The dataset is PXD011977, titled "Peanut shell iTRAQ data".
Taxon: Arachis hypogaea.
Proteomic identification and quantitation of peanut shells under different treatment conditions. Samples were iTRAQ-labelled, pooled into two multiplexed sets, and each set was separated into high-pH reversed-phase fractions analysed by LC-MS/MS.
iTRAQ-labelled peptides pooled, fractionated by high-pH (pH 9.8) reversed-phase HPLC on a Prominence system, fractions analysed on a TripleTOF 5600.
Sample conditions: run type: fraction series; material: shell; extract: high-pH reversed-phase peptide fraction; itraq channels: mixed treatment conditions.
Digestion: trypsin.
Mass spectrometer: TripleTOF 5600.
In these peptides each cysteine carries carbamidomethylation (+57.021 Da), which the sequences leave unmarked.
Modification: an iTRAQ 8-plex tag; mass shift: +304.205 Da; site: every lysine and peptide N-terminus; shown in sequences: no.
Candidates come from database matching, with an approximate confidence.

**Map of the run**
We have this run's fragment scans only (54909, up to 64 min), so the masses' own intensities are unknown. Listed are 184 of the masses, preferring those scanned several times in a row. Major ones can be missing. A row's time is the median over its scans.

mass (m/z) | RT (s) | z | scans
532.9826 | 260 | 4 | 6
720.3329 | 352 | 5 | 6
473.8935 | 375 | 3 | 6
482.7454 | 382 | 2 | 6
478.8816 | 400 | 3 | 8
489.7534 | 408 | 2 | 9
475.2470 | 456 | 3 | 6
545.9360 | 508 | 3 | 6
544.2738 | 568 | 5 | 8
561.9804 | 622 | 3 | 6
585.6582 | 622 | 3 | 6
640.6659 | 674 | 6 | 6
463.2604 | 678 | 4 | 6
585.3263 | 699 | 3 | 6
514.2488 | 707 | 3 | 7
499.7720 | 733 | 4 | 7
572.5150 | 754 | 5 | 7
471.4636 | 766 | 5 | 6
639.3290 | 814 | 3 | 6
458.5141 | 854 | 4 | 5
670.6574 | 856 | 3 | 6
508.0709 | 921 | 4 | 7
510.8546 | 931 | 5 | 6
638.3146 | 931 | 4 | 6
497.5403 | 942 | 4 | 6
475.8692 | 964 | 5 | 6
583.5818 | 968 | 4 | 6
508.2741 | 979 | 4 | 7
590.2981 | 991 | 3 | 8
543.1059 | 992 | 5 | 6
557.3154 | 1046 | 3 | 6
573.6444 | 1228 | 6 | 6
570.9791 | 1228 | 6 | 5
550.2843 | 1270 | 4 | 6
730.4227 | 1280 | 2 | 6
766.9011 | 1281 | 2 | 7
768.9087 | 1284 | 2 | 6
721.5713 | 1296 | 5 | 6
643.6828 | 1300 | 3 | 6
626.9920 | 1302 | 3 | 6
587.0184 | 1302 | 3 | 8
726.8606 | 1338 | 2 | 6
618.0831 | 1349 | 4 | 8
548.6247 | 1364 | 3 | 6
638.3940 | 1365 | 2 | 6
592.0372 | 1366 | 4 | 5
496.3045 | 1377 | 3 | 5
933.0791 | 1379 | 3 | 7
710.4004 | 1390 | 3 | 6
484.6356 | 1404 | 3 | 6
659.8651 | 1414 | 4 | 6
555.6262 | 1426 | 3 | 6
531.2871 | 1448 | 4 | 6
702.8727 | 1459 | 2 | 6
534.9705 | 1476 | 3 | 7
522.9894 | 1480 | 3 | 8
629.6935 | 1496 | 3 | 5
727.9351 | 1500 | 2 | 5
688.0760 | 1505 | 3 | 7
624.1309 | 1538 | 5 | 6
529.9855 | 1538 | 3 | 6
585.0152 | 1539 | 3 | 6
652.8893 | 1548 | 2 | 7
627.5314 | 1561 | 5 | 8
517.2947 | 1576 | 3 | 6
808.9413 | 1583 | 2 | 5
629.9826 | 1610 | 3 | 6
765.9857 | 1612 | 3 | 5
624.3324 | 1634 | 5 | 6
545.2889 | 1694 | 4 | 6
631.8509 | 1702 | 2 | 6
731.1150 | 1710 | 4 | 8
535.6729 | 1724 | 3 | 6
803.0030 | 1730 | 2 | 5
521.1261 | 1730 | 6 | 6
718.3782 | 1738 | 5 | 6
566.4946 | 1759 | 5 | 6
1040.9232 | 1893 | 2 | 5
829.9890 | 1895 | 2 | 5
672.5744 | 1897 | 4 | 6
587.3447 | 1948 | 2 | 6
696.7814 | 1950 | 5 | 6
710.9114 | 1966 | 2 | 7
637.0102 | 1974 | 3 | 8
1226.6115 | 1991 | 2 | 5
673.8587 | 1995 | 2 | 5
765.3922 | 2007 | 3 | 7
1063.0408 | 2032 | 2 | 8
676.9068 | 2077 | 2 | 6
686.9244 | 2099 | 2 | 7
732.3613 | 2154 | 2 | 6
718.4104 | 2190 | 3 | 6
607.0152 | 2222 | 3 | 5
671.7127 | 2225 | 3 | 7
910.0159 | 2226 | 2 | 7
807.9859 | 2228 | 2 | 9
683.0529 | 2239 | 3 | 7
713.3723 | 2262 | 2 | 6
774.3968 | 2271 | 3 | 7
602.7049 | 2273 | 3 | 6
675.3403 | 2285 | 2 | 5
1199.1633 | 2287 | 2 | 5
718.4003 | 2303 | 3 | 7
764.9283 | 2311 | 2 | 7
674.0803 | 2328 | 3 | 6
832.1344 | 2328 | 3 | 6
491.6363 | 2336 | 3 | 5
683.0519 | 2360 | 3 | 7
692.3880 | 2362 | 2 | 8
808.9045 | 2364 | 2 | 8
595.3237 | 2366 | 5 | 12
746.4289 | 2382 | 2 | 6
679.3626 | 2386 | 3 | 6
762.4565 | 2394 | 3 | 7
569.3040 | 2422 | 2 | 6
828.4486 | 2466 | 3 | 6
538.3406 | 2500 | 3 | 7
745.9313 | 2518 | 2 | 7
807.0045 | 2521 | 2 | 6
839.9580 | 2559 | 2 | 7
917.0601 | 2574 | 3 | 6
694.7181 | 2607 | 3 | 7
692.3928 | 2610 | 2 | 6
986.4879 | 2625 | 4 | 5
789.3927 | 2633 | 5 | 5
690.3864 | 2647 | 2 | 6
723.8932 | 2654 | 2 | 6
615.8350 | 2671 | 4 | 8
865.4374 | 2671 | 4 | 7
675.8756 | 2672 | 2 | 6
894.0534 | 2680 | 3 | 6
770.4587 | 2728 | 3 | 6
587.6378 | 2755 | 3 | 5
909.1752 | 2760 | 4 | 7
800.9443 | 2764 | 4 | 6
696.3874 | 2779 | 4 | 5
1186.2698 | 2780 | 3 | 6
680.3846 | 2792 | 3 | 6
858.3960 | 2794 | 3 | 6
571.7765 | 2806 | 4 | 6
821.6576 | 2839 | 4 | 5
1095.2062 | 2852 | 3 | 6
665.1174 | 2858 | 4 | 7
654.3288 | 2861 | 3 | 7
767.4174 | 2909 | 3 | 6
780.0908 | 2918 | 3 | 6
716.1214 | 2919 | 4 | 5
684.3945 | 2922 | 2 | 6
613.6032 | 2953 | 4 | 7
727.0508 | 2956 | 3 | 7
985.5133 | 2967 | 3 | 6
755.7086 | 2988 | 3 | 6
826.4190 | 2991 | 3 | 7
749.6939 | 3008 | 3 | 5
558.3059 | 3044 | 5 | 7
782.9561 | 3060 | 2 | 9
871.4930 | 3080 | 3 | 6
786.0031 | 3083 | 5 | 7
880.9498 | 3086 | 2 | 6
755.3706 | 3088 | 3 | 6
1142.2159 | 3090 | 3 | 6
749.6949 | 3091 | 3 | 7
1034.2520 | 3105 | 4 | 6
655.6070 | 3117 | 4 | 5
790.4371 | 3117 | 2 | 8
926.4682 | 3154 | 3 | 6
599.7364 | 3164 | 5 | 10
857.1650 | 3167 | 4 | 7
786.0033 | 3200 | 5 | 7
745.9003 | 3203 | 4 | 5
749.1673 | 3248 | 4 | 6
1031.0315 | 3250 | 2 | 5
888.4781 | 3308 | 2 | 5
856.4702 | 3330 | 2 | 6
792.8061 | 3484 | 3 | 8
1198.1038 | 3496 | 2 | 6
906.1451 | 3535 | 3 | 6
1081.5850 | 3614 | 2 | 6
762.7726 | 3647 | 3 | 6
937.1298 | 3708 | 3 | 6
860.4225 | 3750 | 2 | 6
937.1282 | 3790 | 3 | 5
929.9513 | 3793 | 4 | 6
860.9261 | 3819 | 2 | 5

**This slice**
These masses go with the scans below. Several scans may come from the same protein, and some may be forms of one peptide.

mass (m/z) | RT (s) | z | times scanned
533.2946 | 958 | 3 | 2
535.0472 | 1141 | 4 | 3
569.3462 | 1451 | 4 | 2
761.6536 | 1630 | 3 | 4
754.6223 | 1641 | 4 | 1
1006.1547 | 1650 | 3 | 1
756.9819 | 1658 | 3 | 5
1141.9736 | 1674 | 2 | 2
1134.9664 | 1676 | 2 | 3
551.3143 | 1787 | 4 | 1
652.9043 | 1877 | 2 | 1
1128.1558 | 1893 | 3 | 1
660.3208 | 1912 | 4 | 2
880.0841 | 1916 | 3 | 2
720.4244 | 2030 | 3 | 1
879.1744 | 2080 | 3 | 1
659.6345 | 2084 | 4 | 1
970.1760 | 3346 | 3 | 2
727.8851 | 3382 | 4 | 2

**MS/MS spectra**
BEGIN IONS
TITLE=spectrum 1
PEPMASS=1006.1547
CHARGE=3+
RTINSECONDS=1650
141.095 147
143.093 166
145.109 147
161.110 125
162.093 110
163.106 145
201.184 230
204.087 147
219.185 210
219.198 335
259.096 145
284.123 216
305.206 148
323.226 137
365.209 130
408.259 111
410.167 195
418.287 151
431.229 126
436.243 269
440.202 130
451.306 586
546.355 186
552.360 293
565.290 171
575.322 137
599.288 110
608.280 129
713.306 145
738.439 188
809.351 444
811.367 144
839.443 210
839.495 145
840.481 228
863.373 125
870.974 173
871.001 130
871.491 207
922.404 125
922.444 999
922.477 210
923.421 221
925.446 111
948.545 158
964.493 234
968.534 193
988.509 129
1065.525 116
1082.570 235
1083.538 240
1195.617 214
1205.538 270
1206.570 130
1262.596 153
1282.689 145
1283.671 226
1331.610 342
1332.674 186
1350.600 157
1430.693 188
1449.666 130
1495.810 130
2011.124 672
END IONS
Putative peptide: MEEDLPADGSVADVSLNETGETK as its M+1 isotope 80% or MEEDLPADGSVADVSLN[Deamidated]ETGETK 10%
Source protein: Pro-apoptotic serine protease NMA111 (Ahy_A03g011350, A0A445DQH7)
Fragment matches for the first candidate: 408.259 is a1; 552.360 is y2; 565.290 is b2; 738.439 is y4; 809.351 is b4; 839.495 is y5; 922.444 is b5; 968.534 is y6; 1065.525 is y7-NH3; 1082.570 is y7; 1262.596 is b9; 1282.689 is y9; 1331.610 is b10-H2O; 1430.693 is b11-H2O

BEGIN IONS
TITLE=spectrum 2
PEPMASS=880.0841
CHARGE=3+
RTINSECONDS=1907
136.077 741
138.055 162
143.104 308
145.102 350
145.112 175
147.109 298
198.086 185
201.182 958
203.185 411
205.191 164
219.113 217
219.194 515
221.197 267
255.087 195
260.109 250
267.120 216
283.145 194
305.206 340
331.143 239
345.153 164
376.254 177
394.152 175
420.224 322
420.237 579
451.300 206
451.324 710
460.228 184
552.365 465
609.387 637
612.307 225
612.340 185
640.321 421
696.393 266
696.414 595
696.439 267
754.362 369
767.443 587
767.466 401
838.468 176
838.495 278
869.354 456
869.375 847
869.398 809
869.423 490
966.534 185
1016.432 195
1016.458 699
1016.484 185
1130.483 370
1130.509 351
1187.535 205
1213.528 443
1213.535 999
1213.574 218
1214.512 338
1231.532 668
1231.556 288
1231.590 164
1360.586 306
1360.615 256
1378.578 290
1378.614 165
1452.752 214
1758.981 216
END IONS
Putative peptide: DGYNDFNTFYMQAASGTK 99%
Source protein: Pro-apoptotic serine protease NMA111 (Ahy_A03g011350, A0A445DQH7)
Fragment matches: 136.077 is immonium Y; 331.143 is int(MQA); 420.237 is b1; 451.324 is y1; 552.365 is y2; 609.387 is y3; 612.340 is a3; 640.321 is b3; 696.414 is y4; 754.362 is b4; 767.466 is y5; 838.495 is y6; 869.398 is b5; 966.534 is y7; 1016.458 is b6; 1130.509 is b7; 1213.535 is b8-H2O; 1214.512 is b8-NH3; 1231.556 is b8; 1360.615 is b9-H2O; 1378.614 is b9

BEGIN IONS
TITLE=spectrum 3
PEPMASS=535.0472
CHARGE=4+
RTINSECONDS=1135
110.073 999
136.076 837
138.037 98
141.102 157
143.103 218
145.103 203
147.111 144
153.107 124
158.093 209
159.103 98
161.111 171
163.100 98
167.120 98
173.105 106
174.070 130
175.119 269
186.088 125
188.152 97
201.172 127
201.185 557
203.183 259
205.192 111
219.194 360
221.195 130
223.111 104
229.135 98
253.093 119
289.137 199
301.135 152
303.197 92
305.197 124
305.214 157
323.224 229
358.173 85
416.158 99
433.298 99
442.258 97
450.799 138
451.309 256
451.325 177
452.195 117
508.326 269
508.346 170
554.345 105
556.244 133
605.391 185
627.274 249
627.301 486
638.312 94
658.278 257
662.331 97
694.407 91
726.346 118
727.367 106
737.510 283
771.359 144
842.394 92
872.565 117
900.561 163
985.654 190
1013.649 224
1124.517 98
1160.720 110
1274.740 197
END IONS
Putative peptide: KYIFGGHVASYMR 99%
Source protein: Large ribosomal subunit protein uL18 C-terminal eukaryotes domain-containing protein (Ahy_B02g057460, A0A445ACF8)
Fragment matches: 110.073 is immonium H; 136.076 is immonium Y; 158.093 is y1-NH3; 175.119 is y1; 289.137 is y2-NH3; 450.799 is b2 2+; 452.195 is y3-NH3; 556.244 is y4; 627.301 is y5; 726.346 is y6; 737.510 is b1; 872.565 is a2; 900.561 is b2; 985.654 is a3; 1013.649 is b3; 1124.517 is y10; 1160.720 is b4; 1274.740 is b6

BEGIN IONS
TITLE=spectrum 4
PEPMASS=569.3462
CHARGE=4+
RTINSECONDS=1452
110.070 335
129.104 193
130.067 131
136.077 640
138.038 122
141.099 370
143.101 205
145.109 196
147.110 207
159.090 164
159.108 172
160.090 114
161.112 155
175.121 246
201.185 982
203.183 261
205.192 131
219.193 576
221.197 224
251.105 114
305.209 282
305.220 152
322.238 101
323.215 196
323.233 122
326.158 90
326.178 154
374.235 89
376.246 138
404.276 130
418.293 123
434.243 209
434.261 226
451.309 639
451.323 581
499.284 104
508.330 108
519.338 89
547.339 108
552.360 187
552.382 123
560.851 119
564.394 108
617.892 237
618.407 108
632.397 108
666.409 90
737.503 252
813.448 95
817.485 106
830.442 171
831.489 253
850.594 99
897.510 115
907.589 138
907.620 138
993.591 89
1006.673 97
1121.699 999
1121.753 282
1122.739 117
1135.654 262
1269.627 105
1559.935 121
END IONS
Putative peptide: KLGVDLPIDYTK 99%
Source protein: Enoyl reductase (ER) domain-containing protein (Ahy_B05g075796, A0A444Z207)
Fragment matches: 136.077 is immonium Y; 305.209 is tag ion; 451.323 is y1; 552.360 is y2; 617.892 is b6 2+; 666.409 is b7 2+; 737.503 is b1; 830.442 is y4; 850.594 is b2; 907.620 is b3; 1006.673 is b4; 1121.699 is b5; 1135.654 is y7-H2O; 1559.935 is b9

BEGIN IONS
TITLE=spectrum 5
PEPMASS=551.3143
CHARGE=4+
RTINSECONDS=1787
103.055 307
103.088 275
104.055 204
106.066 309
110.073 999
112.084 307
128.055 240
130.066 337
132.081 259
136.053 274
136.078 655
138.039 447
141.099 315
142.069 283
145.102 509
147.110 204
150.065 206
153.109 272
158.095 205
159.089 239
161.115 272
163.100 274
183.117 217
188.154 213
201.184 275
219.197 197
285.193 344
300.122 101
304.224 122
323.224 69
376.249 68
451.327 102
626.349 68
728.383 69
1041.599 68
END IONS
Putative peptide: not identified

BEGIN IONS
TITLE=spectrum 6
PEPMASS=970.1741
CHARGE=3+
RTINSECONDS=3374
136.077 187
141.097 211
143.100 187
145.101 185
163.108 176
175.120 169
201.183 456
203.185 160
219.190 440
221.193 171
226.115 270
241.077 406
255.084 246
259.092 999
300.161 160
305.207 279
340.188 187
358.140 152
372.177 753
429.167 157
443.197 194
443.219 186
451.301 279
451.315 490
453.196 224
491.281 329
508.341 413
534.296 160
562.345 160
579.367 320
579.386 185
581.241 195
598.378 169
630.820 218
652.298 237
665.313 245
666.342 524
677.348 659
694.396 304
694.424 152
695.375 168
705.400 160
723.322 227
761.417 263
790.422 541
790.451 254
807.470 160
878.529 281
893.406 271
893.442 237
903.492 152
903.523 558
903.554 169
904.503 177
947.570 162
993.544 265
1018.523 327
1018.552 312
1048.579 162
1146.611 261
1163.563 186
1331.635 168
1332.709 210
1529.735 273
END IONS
Putative peptide: WADLIDQNASELAALDAIDAGK 99%
Source protein: Aldehyde dehydrogenase 1 (Ahy_B05g074906, A0A444Z013)
Fragment matches: 451.315 is y1; 508.341 is y2; 562.345 is y3-NH3; 579.386 is y3; 677.348 is b3; 694.396 is y4; 790.451 is b4; 878.529 is y6; 903.523 is b5; 993.544 is y7; 1018.552 is b6; 1146.611 is b7; 1529.735 is b11-H2O

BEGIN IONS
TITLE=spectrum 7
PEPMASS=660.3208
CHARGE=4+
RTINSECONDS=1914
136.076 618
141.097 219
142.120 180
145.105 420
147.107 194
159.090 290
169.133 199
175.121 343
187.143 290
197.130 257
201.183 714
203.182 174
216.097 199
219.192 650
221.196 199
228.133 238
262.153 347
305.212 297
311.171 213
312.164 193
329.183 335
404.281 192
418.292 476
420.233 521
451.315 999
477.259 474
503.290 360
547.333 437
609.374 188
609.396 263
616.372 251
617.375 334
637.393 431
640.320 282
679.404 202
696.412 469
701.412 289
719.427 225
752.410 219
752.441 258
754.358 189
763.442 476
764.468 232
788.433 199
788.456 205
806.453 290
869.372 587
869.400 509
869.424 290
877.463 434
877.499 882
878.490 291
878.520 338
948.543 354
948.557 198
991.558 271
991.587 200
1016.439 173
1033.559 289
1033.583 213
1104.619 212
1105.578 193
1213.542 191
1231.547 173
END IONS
The same neutral mass as scan 2, in a different charge state and at about the same time. Shared peaks include that scan's b3, b4, b5, b6, b8, y1, y3 and y4.
Putative peptide: DGYNDFNTFYMQAASGTK 99%
Source protein: Pro-apoptotic serine protease NMA111 (Ahy_A03g011350, A0A445DQH7)
Fragment matches: 136.076 is immonium Y; 216.097 is int(ASG); 305.212 is tag ion; 420.233 is b1; 451.315 is y1; 477.259 is b2; 609.396 is y3; 640.320 is b3; 696.412 is y4; 754.358 is b4; 869.400 is b5; 948.543 is y7-H2O; 1016.439 is b6; 1213.542 is b8-H2O; 1231.547 is b8

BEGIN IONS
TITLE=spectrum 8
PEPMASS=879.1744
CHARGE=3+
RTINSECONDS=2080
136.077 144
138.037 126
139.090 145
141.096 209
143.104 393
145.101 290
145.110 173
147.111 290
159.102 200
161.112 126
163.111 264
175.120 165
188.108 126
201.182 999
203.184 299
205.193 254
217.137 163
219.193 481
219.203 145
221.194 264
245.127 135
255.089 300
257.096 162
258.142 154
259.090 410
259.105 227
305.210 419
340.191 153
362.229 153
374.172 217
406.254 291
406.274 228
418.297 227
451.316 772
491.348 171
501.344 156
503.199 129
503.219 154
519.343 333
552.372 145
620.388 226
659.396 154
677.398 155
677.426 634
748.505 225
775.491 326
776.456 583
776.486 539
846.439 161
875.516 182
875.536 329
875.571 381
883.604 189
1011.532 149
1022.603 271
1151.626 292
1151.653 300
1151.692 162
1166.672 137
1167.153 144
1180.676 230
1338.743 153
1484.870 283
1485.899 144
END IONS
Putative peptide: TITGVVFEPFEEVKK 50% or TLTGVVFEPFEEVKK 50%
Source protein: Ferritin (Ahy_A07g031814, A0A445C556)
Fragment matches for the first candidate: 258.142 is int(TGV); 305.210 is tag ion; 406.254 is b1; 451.316 is y1; 491.348 is a2; 501.344 is b2-H2O; 519.343 is b2; 620.388 is b3; 659.396 is b4-H2O; 677.426 is b4; 776.486 is b5; 875.536 is b6; 883.604 is y2; 1022.603 is b7; 1151.653 is b8; 1484.870 is y7

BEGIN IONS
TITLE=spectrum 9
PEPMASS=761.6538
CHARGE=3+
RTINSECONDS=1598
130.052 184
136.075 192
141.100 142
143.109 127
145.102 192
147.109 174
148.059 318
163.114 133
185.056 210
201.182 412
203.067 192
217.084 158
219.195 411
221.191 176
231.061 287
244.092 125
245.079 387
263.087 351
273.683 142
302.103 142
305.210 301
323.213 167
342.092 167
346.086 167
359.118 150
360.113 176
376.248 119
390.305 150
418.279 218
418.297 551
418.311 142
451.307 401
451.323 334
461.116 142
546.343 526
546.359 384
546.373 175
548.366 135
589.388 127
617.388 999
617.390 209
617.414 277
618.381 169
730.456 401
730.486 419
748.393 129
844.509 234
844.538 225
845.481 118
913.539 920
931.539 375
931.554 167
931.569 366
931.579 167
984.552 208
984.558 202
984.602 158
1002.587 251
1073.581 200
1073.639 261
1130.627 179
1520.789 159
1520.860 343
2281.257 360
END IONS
Putative peptide: LQALNSAAGGEDEDDDDDE 99%
Source protein: a variant or close relative of Large ribosomal subunit protein uL18 C-terminal eukaryotes domain-containing protein (Ahy_B02g057460, A0A445ACF8)
Fragment matches: 130.052 is y1-H2O; 148.059 is y1; 244.092 is int(GGE); 245.079 is y2-H2O; 263.087 is y2; 305.210 is tag ion; 346.086 is int(DDD); 359.118 is int(GGED); 390.305 is a1; 418.297 is b1; 461.116 is int(DDDD); 546.359 is b2; 589.388 is a3; 617.390 is b3; 730.486 is b4; 844.509 is b5; 913.539 is b6-H2O; 931.554 is b6; 1002.587 is b7; 1073.639 is b8; 1130.627 is b9

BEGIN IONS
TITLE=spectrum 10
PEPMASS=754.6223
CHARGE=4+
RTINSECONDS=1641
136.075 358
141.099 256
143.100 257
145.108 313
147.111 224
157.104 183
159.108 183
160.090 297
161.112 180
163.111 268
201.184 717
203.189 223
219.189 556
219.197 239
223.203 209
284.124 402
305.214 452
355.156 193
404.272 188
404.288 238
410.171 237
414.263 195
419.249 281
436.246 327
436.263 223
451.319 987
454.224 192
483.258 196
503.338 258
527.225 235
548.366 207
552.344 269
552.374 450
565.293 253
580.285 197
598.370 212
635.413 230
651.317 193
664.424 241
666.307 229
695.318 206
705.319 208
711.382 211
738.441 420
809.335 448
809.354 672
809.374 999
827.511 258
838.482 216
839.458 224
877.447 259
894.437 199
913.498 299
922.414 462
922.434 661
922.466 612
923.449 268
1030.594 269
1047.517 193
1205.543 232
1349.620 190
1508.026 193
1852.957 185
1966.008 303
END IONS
Putative peptide: MEEDLPADGSVADVSLNETGETK 90%
Source protein: Pro-apoptotic serine protease NMA111 (Ahy_A03g011350, A0A445DQH7)
Fragment matches: 284.124 is int(PAD); 436.246 is b1; 451.319 is y1; 552.374 is y2; 565.293 is b2; 738.441 is y4; 809.374 is b4; 839.458 is y5; 877.447 is y14 2+; 922.434 is b5; 1047.517 is y18 2+; 1205.543 is b8; 1349.620 is b10

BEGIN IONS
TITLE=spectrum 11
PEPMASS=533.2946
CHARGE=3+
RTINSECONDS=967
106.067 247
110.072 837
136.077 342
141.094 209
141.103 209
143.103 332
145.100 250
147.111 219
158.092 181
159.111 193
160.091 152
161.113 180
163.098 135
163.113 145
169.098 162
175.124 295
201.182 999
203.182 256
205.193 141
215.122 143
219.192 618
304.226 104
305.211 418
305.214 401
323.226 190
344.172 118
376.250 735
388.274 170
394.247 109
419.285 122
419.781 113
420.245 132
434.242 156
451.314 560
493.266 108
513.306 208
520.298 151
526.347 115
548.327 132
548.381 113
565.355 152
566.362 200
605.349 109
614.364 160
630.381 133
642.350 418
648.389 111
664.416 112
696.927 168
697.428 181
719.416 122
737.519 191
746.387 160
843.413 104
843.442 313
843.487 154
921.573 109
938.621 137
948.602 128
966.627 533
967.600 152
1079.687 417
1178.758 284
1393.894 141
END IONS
Putative peptide: AHEIPAAANMLR 90%
Source protein: Aldehyde dehydrogenase 1 (Ahy_B05g074906, A0A444Z013)
Fragment matches: 110.072 is immonium H; 158.092 is y1-NH3; 305.211 is tag ion; 376.250 is b1; 513.306 is b2; 614.364 is a3; 642.350 is b3; 746.387 is y7; 843.442 is y8

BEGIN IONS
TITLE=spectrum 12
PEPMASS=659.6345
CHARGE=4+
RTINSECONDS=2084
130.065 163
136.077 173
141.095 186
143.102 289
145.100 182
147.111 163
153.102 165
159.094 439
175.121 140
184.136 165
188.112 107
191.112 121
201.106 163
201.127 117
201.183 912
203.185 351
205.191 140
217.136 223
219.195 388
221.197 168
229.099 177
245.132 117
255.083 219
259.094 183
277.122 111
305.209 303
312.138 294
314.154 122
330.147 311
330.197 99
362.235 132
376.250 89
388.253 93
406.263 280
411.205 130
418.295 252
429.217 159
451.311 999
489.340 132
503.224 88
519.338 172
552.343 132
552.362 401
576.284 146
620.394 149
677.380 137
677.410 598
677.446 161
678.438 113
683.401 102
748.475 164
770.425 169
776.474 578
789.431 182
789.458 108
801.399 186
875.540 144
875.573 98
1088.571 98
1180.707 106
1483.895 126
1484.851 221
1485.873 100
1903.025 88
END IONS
Putative peptide: TITGVVFEPFEEVKK 50% or TLTGVVFEPFEEVKK 50%
Source protein: Ferritin (Ahy_A07g031814, A0A445C556)
Fragment matches for the first candidate: 305.209 is tag ion; 406.263 is b1; 451.311 is y1; 519.338 is b2; 620.394 is b3; 677.410 is b4; 748.475 is a5; 776.474 is b5; 875.540 is b6; 1484.851 is y7

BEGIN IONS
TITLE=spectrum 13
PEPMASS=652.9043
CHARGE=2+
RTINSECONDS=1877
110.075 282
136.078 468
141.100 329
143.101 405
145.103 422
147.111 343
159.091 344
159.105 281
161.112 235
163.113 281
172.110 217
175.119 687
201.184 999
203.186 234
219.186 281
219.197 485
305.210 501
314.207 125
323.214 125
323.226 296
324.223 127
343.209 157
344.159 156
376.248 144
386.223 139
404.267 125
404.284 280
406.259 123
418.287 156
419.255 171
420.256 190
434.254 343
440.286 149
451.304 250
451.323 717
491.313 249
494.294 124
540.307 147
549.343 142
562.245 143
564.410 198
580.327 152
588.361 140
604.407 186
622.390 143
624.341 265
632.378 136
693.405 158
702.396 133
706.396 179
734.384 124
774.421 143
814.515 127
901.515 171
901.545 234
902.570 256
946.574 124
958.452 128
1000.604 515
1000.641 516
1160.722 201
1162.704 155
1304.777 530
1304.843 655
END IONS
Putative peptide: VSILAGTLAR 90%
Source protein: Pro-apoptotic serine protease NMA111 (Ahy_A03g011350, A0A445DQH7)
Fragment matches: 175.119 is y1; 305.210 is tag ion; 404.284 is b1; 491.313 is b2; 604.407 is b3; 814.515 is y8; 901.545 is y9; 946.574 is b7

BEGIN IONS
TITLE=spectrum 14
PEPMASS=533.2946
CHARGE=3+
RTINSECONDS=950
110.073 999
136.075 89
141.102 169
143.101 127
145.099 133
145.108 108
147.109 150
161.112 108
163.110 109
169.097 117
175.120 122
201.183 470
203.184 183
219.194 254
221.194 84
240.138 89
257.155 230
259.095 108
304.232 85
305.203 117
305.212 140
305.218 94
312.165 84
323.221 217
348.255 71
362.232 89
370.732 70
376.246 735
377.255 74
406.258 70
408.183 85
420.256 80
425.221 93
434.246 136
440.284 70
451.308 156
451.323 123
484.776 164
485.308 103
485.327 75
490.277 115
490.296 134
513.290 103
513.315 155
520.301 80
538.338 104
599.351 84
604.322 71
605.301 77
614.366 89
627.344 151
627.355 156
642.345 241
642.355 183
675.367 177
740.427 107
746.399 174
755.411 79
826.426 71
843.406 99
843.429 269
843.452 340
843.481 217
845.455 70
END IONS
The same precursor as scan 11 and at about the same time. The peaks in common include scan 11's b1, b2, b3, y7 and y8.
Putative peptide: AHEIPAAANMLR 99%
Source protein: Aldehyde dehydrogenase 1 (Ahy_B05g074906, A0A444Z013)
Fragment matches: 110.073 is immonium H; 175.120 is y1; 257.155 is b2 2+; 305.212 is tag ion; 348.255 is a1; 376.246 is b1; 485.308 is a2; 513.315 is b2; 604.322 is y5; 614.366 is a3; 642.355 is b3; 675.367 is y6; 746.399 is y7; 826.426 is y8-NH3; 843.452 is y8

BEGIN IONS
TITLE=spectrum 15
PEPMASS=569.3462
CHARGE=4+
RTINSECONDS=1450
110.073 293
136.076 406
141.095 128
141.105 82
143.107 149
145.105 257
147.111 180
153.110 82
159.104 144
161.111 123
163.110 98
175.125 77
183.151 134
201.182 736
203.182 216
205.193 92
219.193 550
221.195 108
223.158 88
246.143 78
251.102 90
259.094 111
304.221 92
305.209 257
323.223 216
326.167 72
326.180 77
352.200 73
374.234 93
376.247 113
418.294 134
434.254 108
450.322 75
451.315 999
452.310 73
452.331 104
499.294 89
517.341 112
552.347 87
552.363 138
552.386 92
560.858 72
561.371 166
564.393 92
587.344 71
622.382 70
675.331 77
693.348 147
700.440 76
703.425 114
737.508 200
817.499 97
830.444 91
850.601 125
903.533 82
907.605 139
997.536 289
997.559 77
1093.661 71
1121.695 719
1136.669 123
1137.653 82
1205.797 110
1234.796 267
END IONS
The same precursor as scan 4 and at about the same time. Shared peaks include scan 4's b1, b2, b3, b5, y1, y2 and y4.
Putative peptide: KLGVDLPIDYTK 99%
Source protein: Enoyl reductase (ER) domain-containing protein (Ahy_B05g075796, A0A444Z207)
Fragment matches: 136.076 is immonium Y; 305.209 is tag ion; 326.167 is int(DLP); 451.315 is y1; 552.347 is b5-H2O 2+; 552.363 is y2; 561.371 is b5 2+; 737.508 is b1; 830.444 is y4; 850.601 is b2; 903.533 is b11-H2O 2+; 907.605 is b3; 1121.695 is b5; 1136.669 is y7-NH3; 1234.796 is b6

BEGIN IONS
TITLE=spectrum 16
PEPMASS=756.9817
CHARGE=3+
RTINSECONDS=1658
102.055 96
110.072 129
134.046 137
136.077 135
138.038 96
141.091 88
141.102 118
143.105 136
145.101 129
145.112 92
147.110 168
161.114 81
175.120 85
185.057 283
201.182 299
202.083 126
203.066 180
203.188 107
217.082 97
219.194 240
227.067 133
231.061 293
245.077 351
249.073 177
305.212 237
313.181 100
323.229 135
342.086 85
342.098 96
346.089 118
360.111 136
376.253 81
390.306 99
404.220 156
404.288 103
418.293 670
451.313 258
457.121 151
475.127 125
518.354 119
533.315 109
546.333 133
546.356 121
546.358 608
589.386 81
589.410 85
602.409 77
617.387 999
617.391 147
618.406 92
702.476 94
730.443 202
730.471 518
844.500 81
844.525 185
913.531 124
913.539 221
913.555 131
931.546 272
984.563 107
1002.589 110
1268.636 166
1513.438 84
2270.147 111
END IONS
Putative peptide: LQALNSAAGGDEDDDEDDD 99%
Source protein: Large ribosomal subunit protein uL18 C-terminal eukaryotes domain-containing protein (Ahy_B02g057460, A0A445ACF8)
Fragment matches: 102.055 is immonium E; 134.046 is y1; 231.061 is y2-H2O; 249.073 is y2; 305.212 is tag ion; 346.089 is y3-H2O; 390.306 is a1; 418.293 is b1; 475.127 is y4-H2O; 518.354 is a2; 546.356 is b2; 589.386 is a3; 617.391 is b3; 730.471 is b4; 844.525 is b5; 913.539 is b6-H2O; 931.546 is b6; 984.563 is b7-H2O; 1002.589 is b7

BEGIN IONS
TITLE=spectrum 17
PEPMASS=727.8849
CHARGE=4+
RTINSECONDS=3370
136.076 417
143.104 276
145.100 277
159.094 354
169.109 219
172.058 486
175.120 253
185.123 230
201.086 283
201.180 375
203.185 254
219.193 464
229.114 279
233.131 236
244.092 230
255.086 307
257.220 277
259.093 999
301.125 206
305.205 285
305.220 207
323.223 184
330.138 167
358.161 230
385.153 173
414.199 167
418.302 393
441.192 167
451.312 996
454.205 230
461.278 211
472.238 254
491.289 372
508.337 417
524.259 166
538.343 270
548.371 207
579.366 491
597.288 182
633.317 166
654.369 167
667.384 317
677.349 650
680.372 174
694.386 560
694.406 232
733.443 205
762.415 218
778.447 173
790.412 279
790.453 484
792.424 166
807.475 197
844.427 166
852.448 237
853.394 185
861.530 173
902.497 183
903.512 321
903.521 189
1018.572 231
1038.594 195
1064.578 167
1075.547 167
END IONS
Same neutral mass as scan 6, in a different charge state and at about the same time. Recurring here: scan 6's b3, b4, b5, y1, y2 and y4.
Putative peptide: WADLIDQNASELAALDAIDAGK 90%
Source protein: Aldehyde dehydrogenase 1 (Ahy_B05g074906, A0A444Z013)
Fragment matches: 159.094 is immonium W; 244.092 is int(DAG); 451.312 is y1; 491.289 is b1; 508.337 is y2; 579.366 is y3; 677.349 is b3; 694.406 is y4; 790.453 is b4; 807.475 is y5; 903.521 is b5

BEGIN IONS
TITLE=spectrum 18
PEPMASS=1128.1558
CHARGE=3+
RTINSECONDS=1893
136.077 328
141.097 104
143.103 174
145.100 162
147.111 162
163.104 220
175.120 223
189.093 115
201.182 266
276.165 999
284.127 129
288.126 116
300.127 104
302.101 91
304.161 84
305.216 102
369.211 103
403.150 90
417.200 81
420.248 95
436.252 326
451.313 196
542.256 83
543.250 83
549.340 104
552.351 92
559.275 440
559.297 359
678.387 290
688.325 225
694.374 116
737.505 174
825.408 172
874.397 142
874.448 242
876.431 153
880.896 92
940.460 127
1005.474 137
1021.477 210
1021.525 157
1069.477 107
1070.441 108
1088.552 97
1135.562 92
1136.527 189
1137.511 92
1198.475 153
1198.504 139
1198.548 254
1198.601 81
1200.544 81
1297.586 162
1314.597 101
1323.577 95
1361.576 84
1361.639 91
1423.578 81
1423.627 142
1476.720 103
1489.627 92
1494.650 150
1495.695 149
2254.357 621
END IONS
Putative peptide: MLEM[Oxidation]DEEYQGNVEATGEDFSVEPADTR 98%
Source protein: Large ribosomal subunit protein uL18 C-terminal eukaryotes domain-containing protein (Ahy_B02g057460, A0A445ACF8)
Fragment matches: 136.077 is immonium Y; 175.120 is y1; 276.165 is y2; 300.127 is int(QGN); 436.252 is b1; 542.256 is y5-NH3; 549.340 is b2; 559.275 is y5; 678.387 is b3; 688.325 is y6; 825.408 is b4; 940.460 is b5; 1021.477 is y9; 1069.477 is b6; 1136.527 is y10; 1198.548 is b7; 1297.586 is b8-CH4SO; 1361.576 is b8; 1423.627 is y13; 1489.627 is b9; 1494.650 is y14

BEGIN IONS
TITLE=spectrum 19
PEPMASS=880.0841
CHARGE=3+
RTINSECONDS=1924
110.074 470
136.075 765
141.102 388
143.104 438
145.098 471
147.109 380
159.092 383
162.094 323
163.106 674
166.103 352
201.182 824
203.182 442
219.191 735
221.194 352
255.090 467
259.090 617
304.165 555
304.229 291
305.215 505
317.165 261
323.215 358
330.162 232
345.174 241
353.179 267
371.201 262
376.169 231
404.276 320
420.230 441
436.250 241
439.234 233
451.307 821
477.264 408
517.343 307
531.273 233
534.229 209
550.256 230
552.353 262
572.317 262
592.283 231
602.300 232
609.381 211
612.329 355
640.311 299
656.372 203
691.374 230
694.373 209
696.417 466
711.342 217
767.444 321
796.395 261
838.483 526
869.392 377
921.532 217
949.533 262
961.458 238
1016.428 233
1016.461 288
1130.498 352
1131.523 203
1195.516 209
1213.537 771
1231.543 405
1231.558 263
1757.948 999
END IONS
The same precursor as scan 2 and at about the same time. Recurring here: scan 2's b5, b6, b7, b8, y3, y4 and y6.
Putative peptide: DGYNDFNTFYMQAASGTK 99%
Source protein: Pro-apoptotic serine protease NMA111 (Ahy_A03g011350, A0A445DQH7)
Fragment matches: 136.075 is immonium Y; 477.264 is b2; 609.381 is y3; 612.329 is a3; 696.417 is y4; 767.444 is y5; 838.483 is y6; 869.392 is b5; 949.533 is y7-NH3; 1016.461 is b6; 1130.498 is b7; 1213.537 is b8-H2O; 1231.558 is b8

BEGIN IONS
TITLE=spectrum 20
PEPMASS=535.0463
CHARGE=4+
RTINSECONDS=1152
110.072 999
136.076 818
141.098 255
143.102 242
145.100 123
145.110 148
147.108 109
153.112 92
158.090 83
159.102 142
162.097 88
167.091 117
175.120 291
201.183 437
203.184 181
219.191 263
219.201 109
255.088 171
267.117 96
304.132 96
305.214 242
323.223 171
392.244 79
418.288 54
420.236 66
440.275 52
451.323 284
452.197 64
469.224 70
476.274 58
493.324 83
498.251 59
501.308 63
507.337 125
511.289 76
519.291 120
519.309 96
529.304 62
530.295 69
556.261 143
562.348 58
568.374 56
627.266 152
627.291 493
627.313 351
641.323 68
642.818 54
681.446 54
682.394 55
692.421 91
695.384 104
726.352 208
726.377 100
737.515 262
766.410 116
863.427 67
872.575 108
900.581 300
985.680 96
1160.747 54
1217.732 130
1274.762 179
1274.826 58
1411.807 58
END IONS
The same precursor as scan 3 and at about the same time. The peaks in common include that scan's b1, b2, b6, y1, y5 and y6.
Putative peptide: KYIFGGHVASYMR 99%
Source protein: Large ribosomal subunit protein uL18 C-terminal eukaryotes domain-containing protein (Ahy_B02g057460, A0A445ACF8)
Fragment matches: 110.072 is immonium H; 136.076 is immonium Y; 158.090 is y1-NH3; 175.120 is y1; 305.214 is tag ion; 452.197 is y3-NH3; 469.224 is y3; 507.337 is b3 2+; 556.261 is y4; 627.291 is y5; 726.352 is y6; 737.515 is b1; 863.427 is y7; 872.575 is a2; 900.581 is b2; 985.680 is a3; 1160.747 is b4; 1217.732 is b5; 1274.762 is b6; 1411.807 is b7

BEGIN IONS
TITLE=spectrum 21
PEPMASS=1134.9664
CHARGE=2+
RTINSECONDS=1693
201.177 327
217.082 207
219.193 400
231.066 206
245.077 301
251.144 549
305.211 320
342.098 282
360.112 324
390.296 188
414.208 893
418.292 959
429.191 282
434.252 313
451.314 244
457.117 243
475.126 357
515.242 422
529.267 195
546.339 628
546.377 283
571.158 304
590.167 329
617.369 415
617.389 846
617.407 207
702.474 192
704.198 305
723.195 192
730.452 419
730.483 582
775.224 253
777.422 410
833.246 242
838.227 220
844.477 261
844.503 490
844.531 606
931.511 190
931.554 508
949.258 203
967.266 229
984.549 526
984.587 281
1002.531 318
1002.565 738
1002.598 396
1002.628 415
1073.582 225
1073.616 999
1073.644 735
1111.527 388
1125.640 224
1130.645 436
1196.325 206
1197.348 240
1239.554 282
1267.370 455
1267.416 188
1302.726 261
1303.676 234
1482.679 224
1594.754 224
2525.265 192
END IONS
Same neutral mass as scan 16, in a different charge state. Recurring here: that scan's b1, b3, b4, b5, b6 and b7.
Putative peptide: LQALNSAAGGDEDDDEDDD 99%
Source protein: Large ribosomal subunit protein uL18 C-terminal eukaryotes domain-containing protein (Ahy_B02g057460, A0A445ACF8)
Fragment matches: 305.211 is tag ion; 390.296 is a1; 418.292 is b1; 475.126 is y4-H2O; 590.167 is y5-H2O; 617.389 is b3; 723.195 is y6; 730.483 is b4; 838.227 is y7; 844.531 is b5; 931.554 is b6; 949.258 is y8-H2O; 967.266 is y8; 984.587 is b7-H2O; 1002.598 is b7; 1073.616 is b8; 1130.645 is b9; 1196.325 is y11; 1267.370 is y12

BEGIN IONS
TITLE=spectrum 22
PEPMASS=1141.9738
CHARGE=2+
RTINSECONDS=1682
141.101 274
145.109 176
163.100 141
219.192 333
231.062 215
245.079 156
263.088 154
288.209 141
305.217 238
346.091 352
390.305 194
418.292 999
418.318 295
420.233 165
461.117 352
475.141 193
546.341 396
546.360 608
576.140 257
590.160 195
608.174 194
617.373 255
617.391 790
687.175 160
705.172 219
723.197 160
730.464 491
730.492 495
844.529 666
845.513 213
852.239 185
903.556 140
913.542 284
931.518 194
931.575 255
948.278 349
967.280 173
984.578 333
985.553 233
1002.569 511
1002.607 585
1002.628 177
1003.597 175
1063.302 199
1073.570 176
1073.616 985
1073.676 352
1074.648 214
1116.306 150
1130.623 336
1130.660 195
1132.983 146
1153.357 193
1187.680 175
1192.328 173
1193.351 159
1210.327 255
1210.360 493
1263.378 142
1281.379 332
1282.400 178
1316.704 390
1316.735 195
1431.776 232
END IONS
The same neutral mass as scan 9, at another charge. Recurring here: that scan's b1, b2, b3, b5, b7, b8 and y2.
Putative peptide: LQALNSAAGGEDEDDDDDE 99%
Source protein: a variant or close relative of Large ribosomal subunit protein uL18 C-terminal eukaryotes domain-containing protein (Ahy_B02g057460, A0A445ACF8)
Fragment matches: 231.062 is int(DD); 245.079 is y2-H2O; 263.088 is y2; 346.091 is int(DDD); 390.305 is a1; 418.292 is b1; 461.117 is int(DDDD); 546.360 is b2; 590.160 is y5-H2O; 608.174 is y5; 617.391 is b3; 705.172 is y6-H2O; 723.197 is y6; 730.464 is b4; 844.529 is b5; 852.239 is y7; 913.542 is b6-H2O; 967.280 is y8; 984.578 is b7-H2O; 985.553 is b7-NH3; 1002.607 is b7; 1073.616 is b8; 1130.660 is b9; 1132.983 is precursor-H2O 2+; 1187.680 is b10; 1192.328 is y11-H2O; 1210.360 is y11; 1263.378 is y12-H2O; 1281.379 is y12; 1316.704 is b11

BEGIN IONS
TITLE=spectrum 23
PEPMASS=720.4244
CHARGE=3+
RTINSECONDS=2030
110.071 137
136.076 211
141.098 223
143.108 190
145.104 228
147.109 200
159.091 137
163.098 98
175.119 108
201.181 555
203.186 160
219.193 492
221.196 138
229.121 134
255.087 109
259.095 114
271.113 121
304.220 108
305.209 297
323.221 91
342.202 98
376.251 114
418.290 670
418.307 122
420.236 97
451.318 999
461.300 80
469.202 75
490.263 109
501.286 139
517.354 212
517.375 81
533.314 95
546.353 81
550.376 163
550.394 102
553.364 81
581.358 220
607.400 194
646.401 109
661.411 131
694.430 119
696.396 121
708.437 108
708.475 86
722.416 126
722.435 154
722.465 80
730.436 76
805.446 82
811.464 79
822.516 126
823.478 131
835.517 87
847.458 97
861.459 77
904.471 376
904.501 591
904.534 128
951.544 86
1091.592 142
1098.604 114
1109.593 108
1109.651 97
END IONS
Putative peptide: IVSGAN[Deamidated]GPPLLIN[Deamidated]GVK 95%
Source protein: Pro-apoptotic serine protease NMA111 (Ahy_A03g011350, A0A445DQH7)
Fragment matches: 305.209 is tag ion; 342.202 is int(LIN[Deamidated]); 418.290 is b1; 451.318 is y1; 517.375 is b2; 550.394 is y2; 607.400 is y3; 661.411 is b4; 722.435 is y4; 835.517 is y5; 904.501 is b7; 1098.604 is b9

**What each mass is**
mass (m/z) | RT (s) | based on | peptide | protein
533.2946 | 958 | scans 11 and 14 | AHEIPAAANMLR | Aldehyde dehydrogenase 1 (A0A444Z013)
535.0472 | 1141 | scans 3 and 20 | KYIFGGHVASYMR | Large ribosomal subunit protein uL18 C-terminal eukaryotes domain-containing protein (A0A445ACF8)
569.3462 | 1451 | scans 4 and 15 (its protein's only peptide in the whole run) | KLGVDLPIDYTK | Enoyl reductase (ER) domain-containing protein (A0A444Z207) (rests on one peptide)
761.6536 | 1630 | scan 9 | LQALNSAAGGEDEDDDDDE | a variant or close relative of Large ribosomal subunit protein uL18 C-terminal eukaryotes domain-containing protein (A0A445ACF8)
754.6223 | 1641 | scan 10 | MEEDLPADGSVADVSLNETGETK | Pro-apoptotic serine protease NMA111 (A0A445DQH7)
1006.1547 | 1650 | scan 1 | MEEDLPADGSVADVSLNETGETK as its M+1 isotope (uncertain) | Pro-apoptotic serine protease NMA111 (A0A445DQH7)
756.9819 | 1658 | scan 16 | LQALNSAAGGDEDDDEDDD | Large ribosomal subunit protein uL18 C-terminal eukaryotes domain-containing protein (A0A445ACF8)
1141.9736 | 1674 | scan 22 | LQALNSAAGGEDEDDDDDE | a variant or close relative of Large ribosomal subunit protein uL18 C-terminal eukaryotes domain-containing protein (A0A445ACF8)
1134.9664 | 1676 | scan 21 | LQALNSAAGGDEDDDEDDD | Large ribosomal subunit protein uL18 C-terminal eukaryotes domain-containing protein (A0A445ACF8)
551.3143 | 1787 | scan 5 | unknown | -
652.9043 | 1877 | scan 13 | VSILAGTLAR | Pro-apoptotic serine protease NMA111 (A0A445DQH7)
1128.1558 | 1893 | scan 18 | MLEM[Oxidation]DEEYQGNVEATGEDFSVEPADTR | Large ribosomal subunit protein uL18 C-terminal eukaryotes domain-containing protein (A0A445ACF8)
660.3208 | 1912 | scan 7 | DGYNDFNTFYMQAASGTK | Pro-apoptotic serine protease NMA111 (A0A445DQH7)
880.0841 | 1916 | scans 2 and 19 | DGYNDFNTFYMQAASGTK | Pro-apoptotic serine protease NMA111 (A0A445DQH7)
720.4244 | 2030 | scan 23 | IVSGAN[Deamidated]GPPLLIN[Deamidated]GVK | Pro-apoptotic serine protease NMA111 (A0A445DQH7)
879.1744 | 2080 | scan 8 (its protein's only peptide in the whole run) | TITGVVFEPFEEVKK (I or L uncertain) | Ferritin (A0A445C556) (rests on one peptide)
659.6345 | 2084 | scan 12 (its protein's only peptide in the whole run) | TITGVVFEPFEEVKK (I or L uncertain) | Ferritin (A0A445C556) (rests on one peptide)
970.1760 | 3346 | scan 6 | WADLIDQNASELAALDAIDAGK | Aldehyde dehydrogenase 1 (A0A444Z013)
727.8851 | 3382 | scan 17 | WADLIDQNASELAALDAIDAGK | Aldehyde dehydrogenase 1 (A0A444Z013)

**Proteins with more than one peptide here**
- Scans 1, 2, 7, 10, 13, 19 and 23: 4 peptides of Pro-apoptotic serine protease NMA111 (Ahy_A03g011350, A0A445DQH7). These scans cover residues 171-180, 191-208, 575-597 and 846-861 of its 1113 residues.
- Scans 3, 9, 16, 18, 20, 21 and 22: 4 peptides of Large ribosomal subunit protein uL18 C-terminal eukaryotes domain-containing protein (Ahy_B02g057460, A0A445ACF8) or of its close relatives.
- Scans 6, 11, 14 and 17: 2 peptides of Aldehyde dehydrogenase 1 (Ahy_B05g074906, A0A444Z013). These scans cover residues 89-110 and 117-128 of its 499 residues.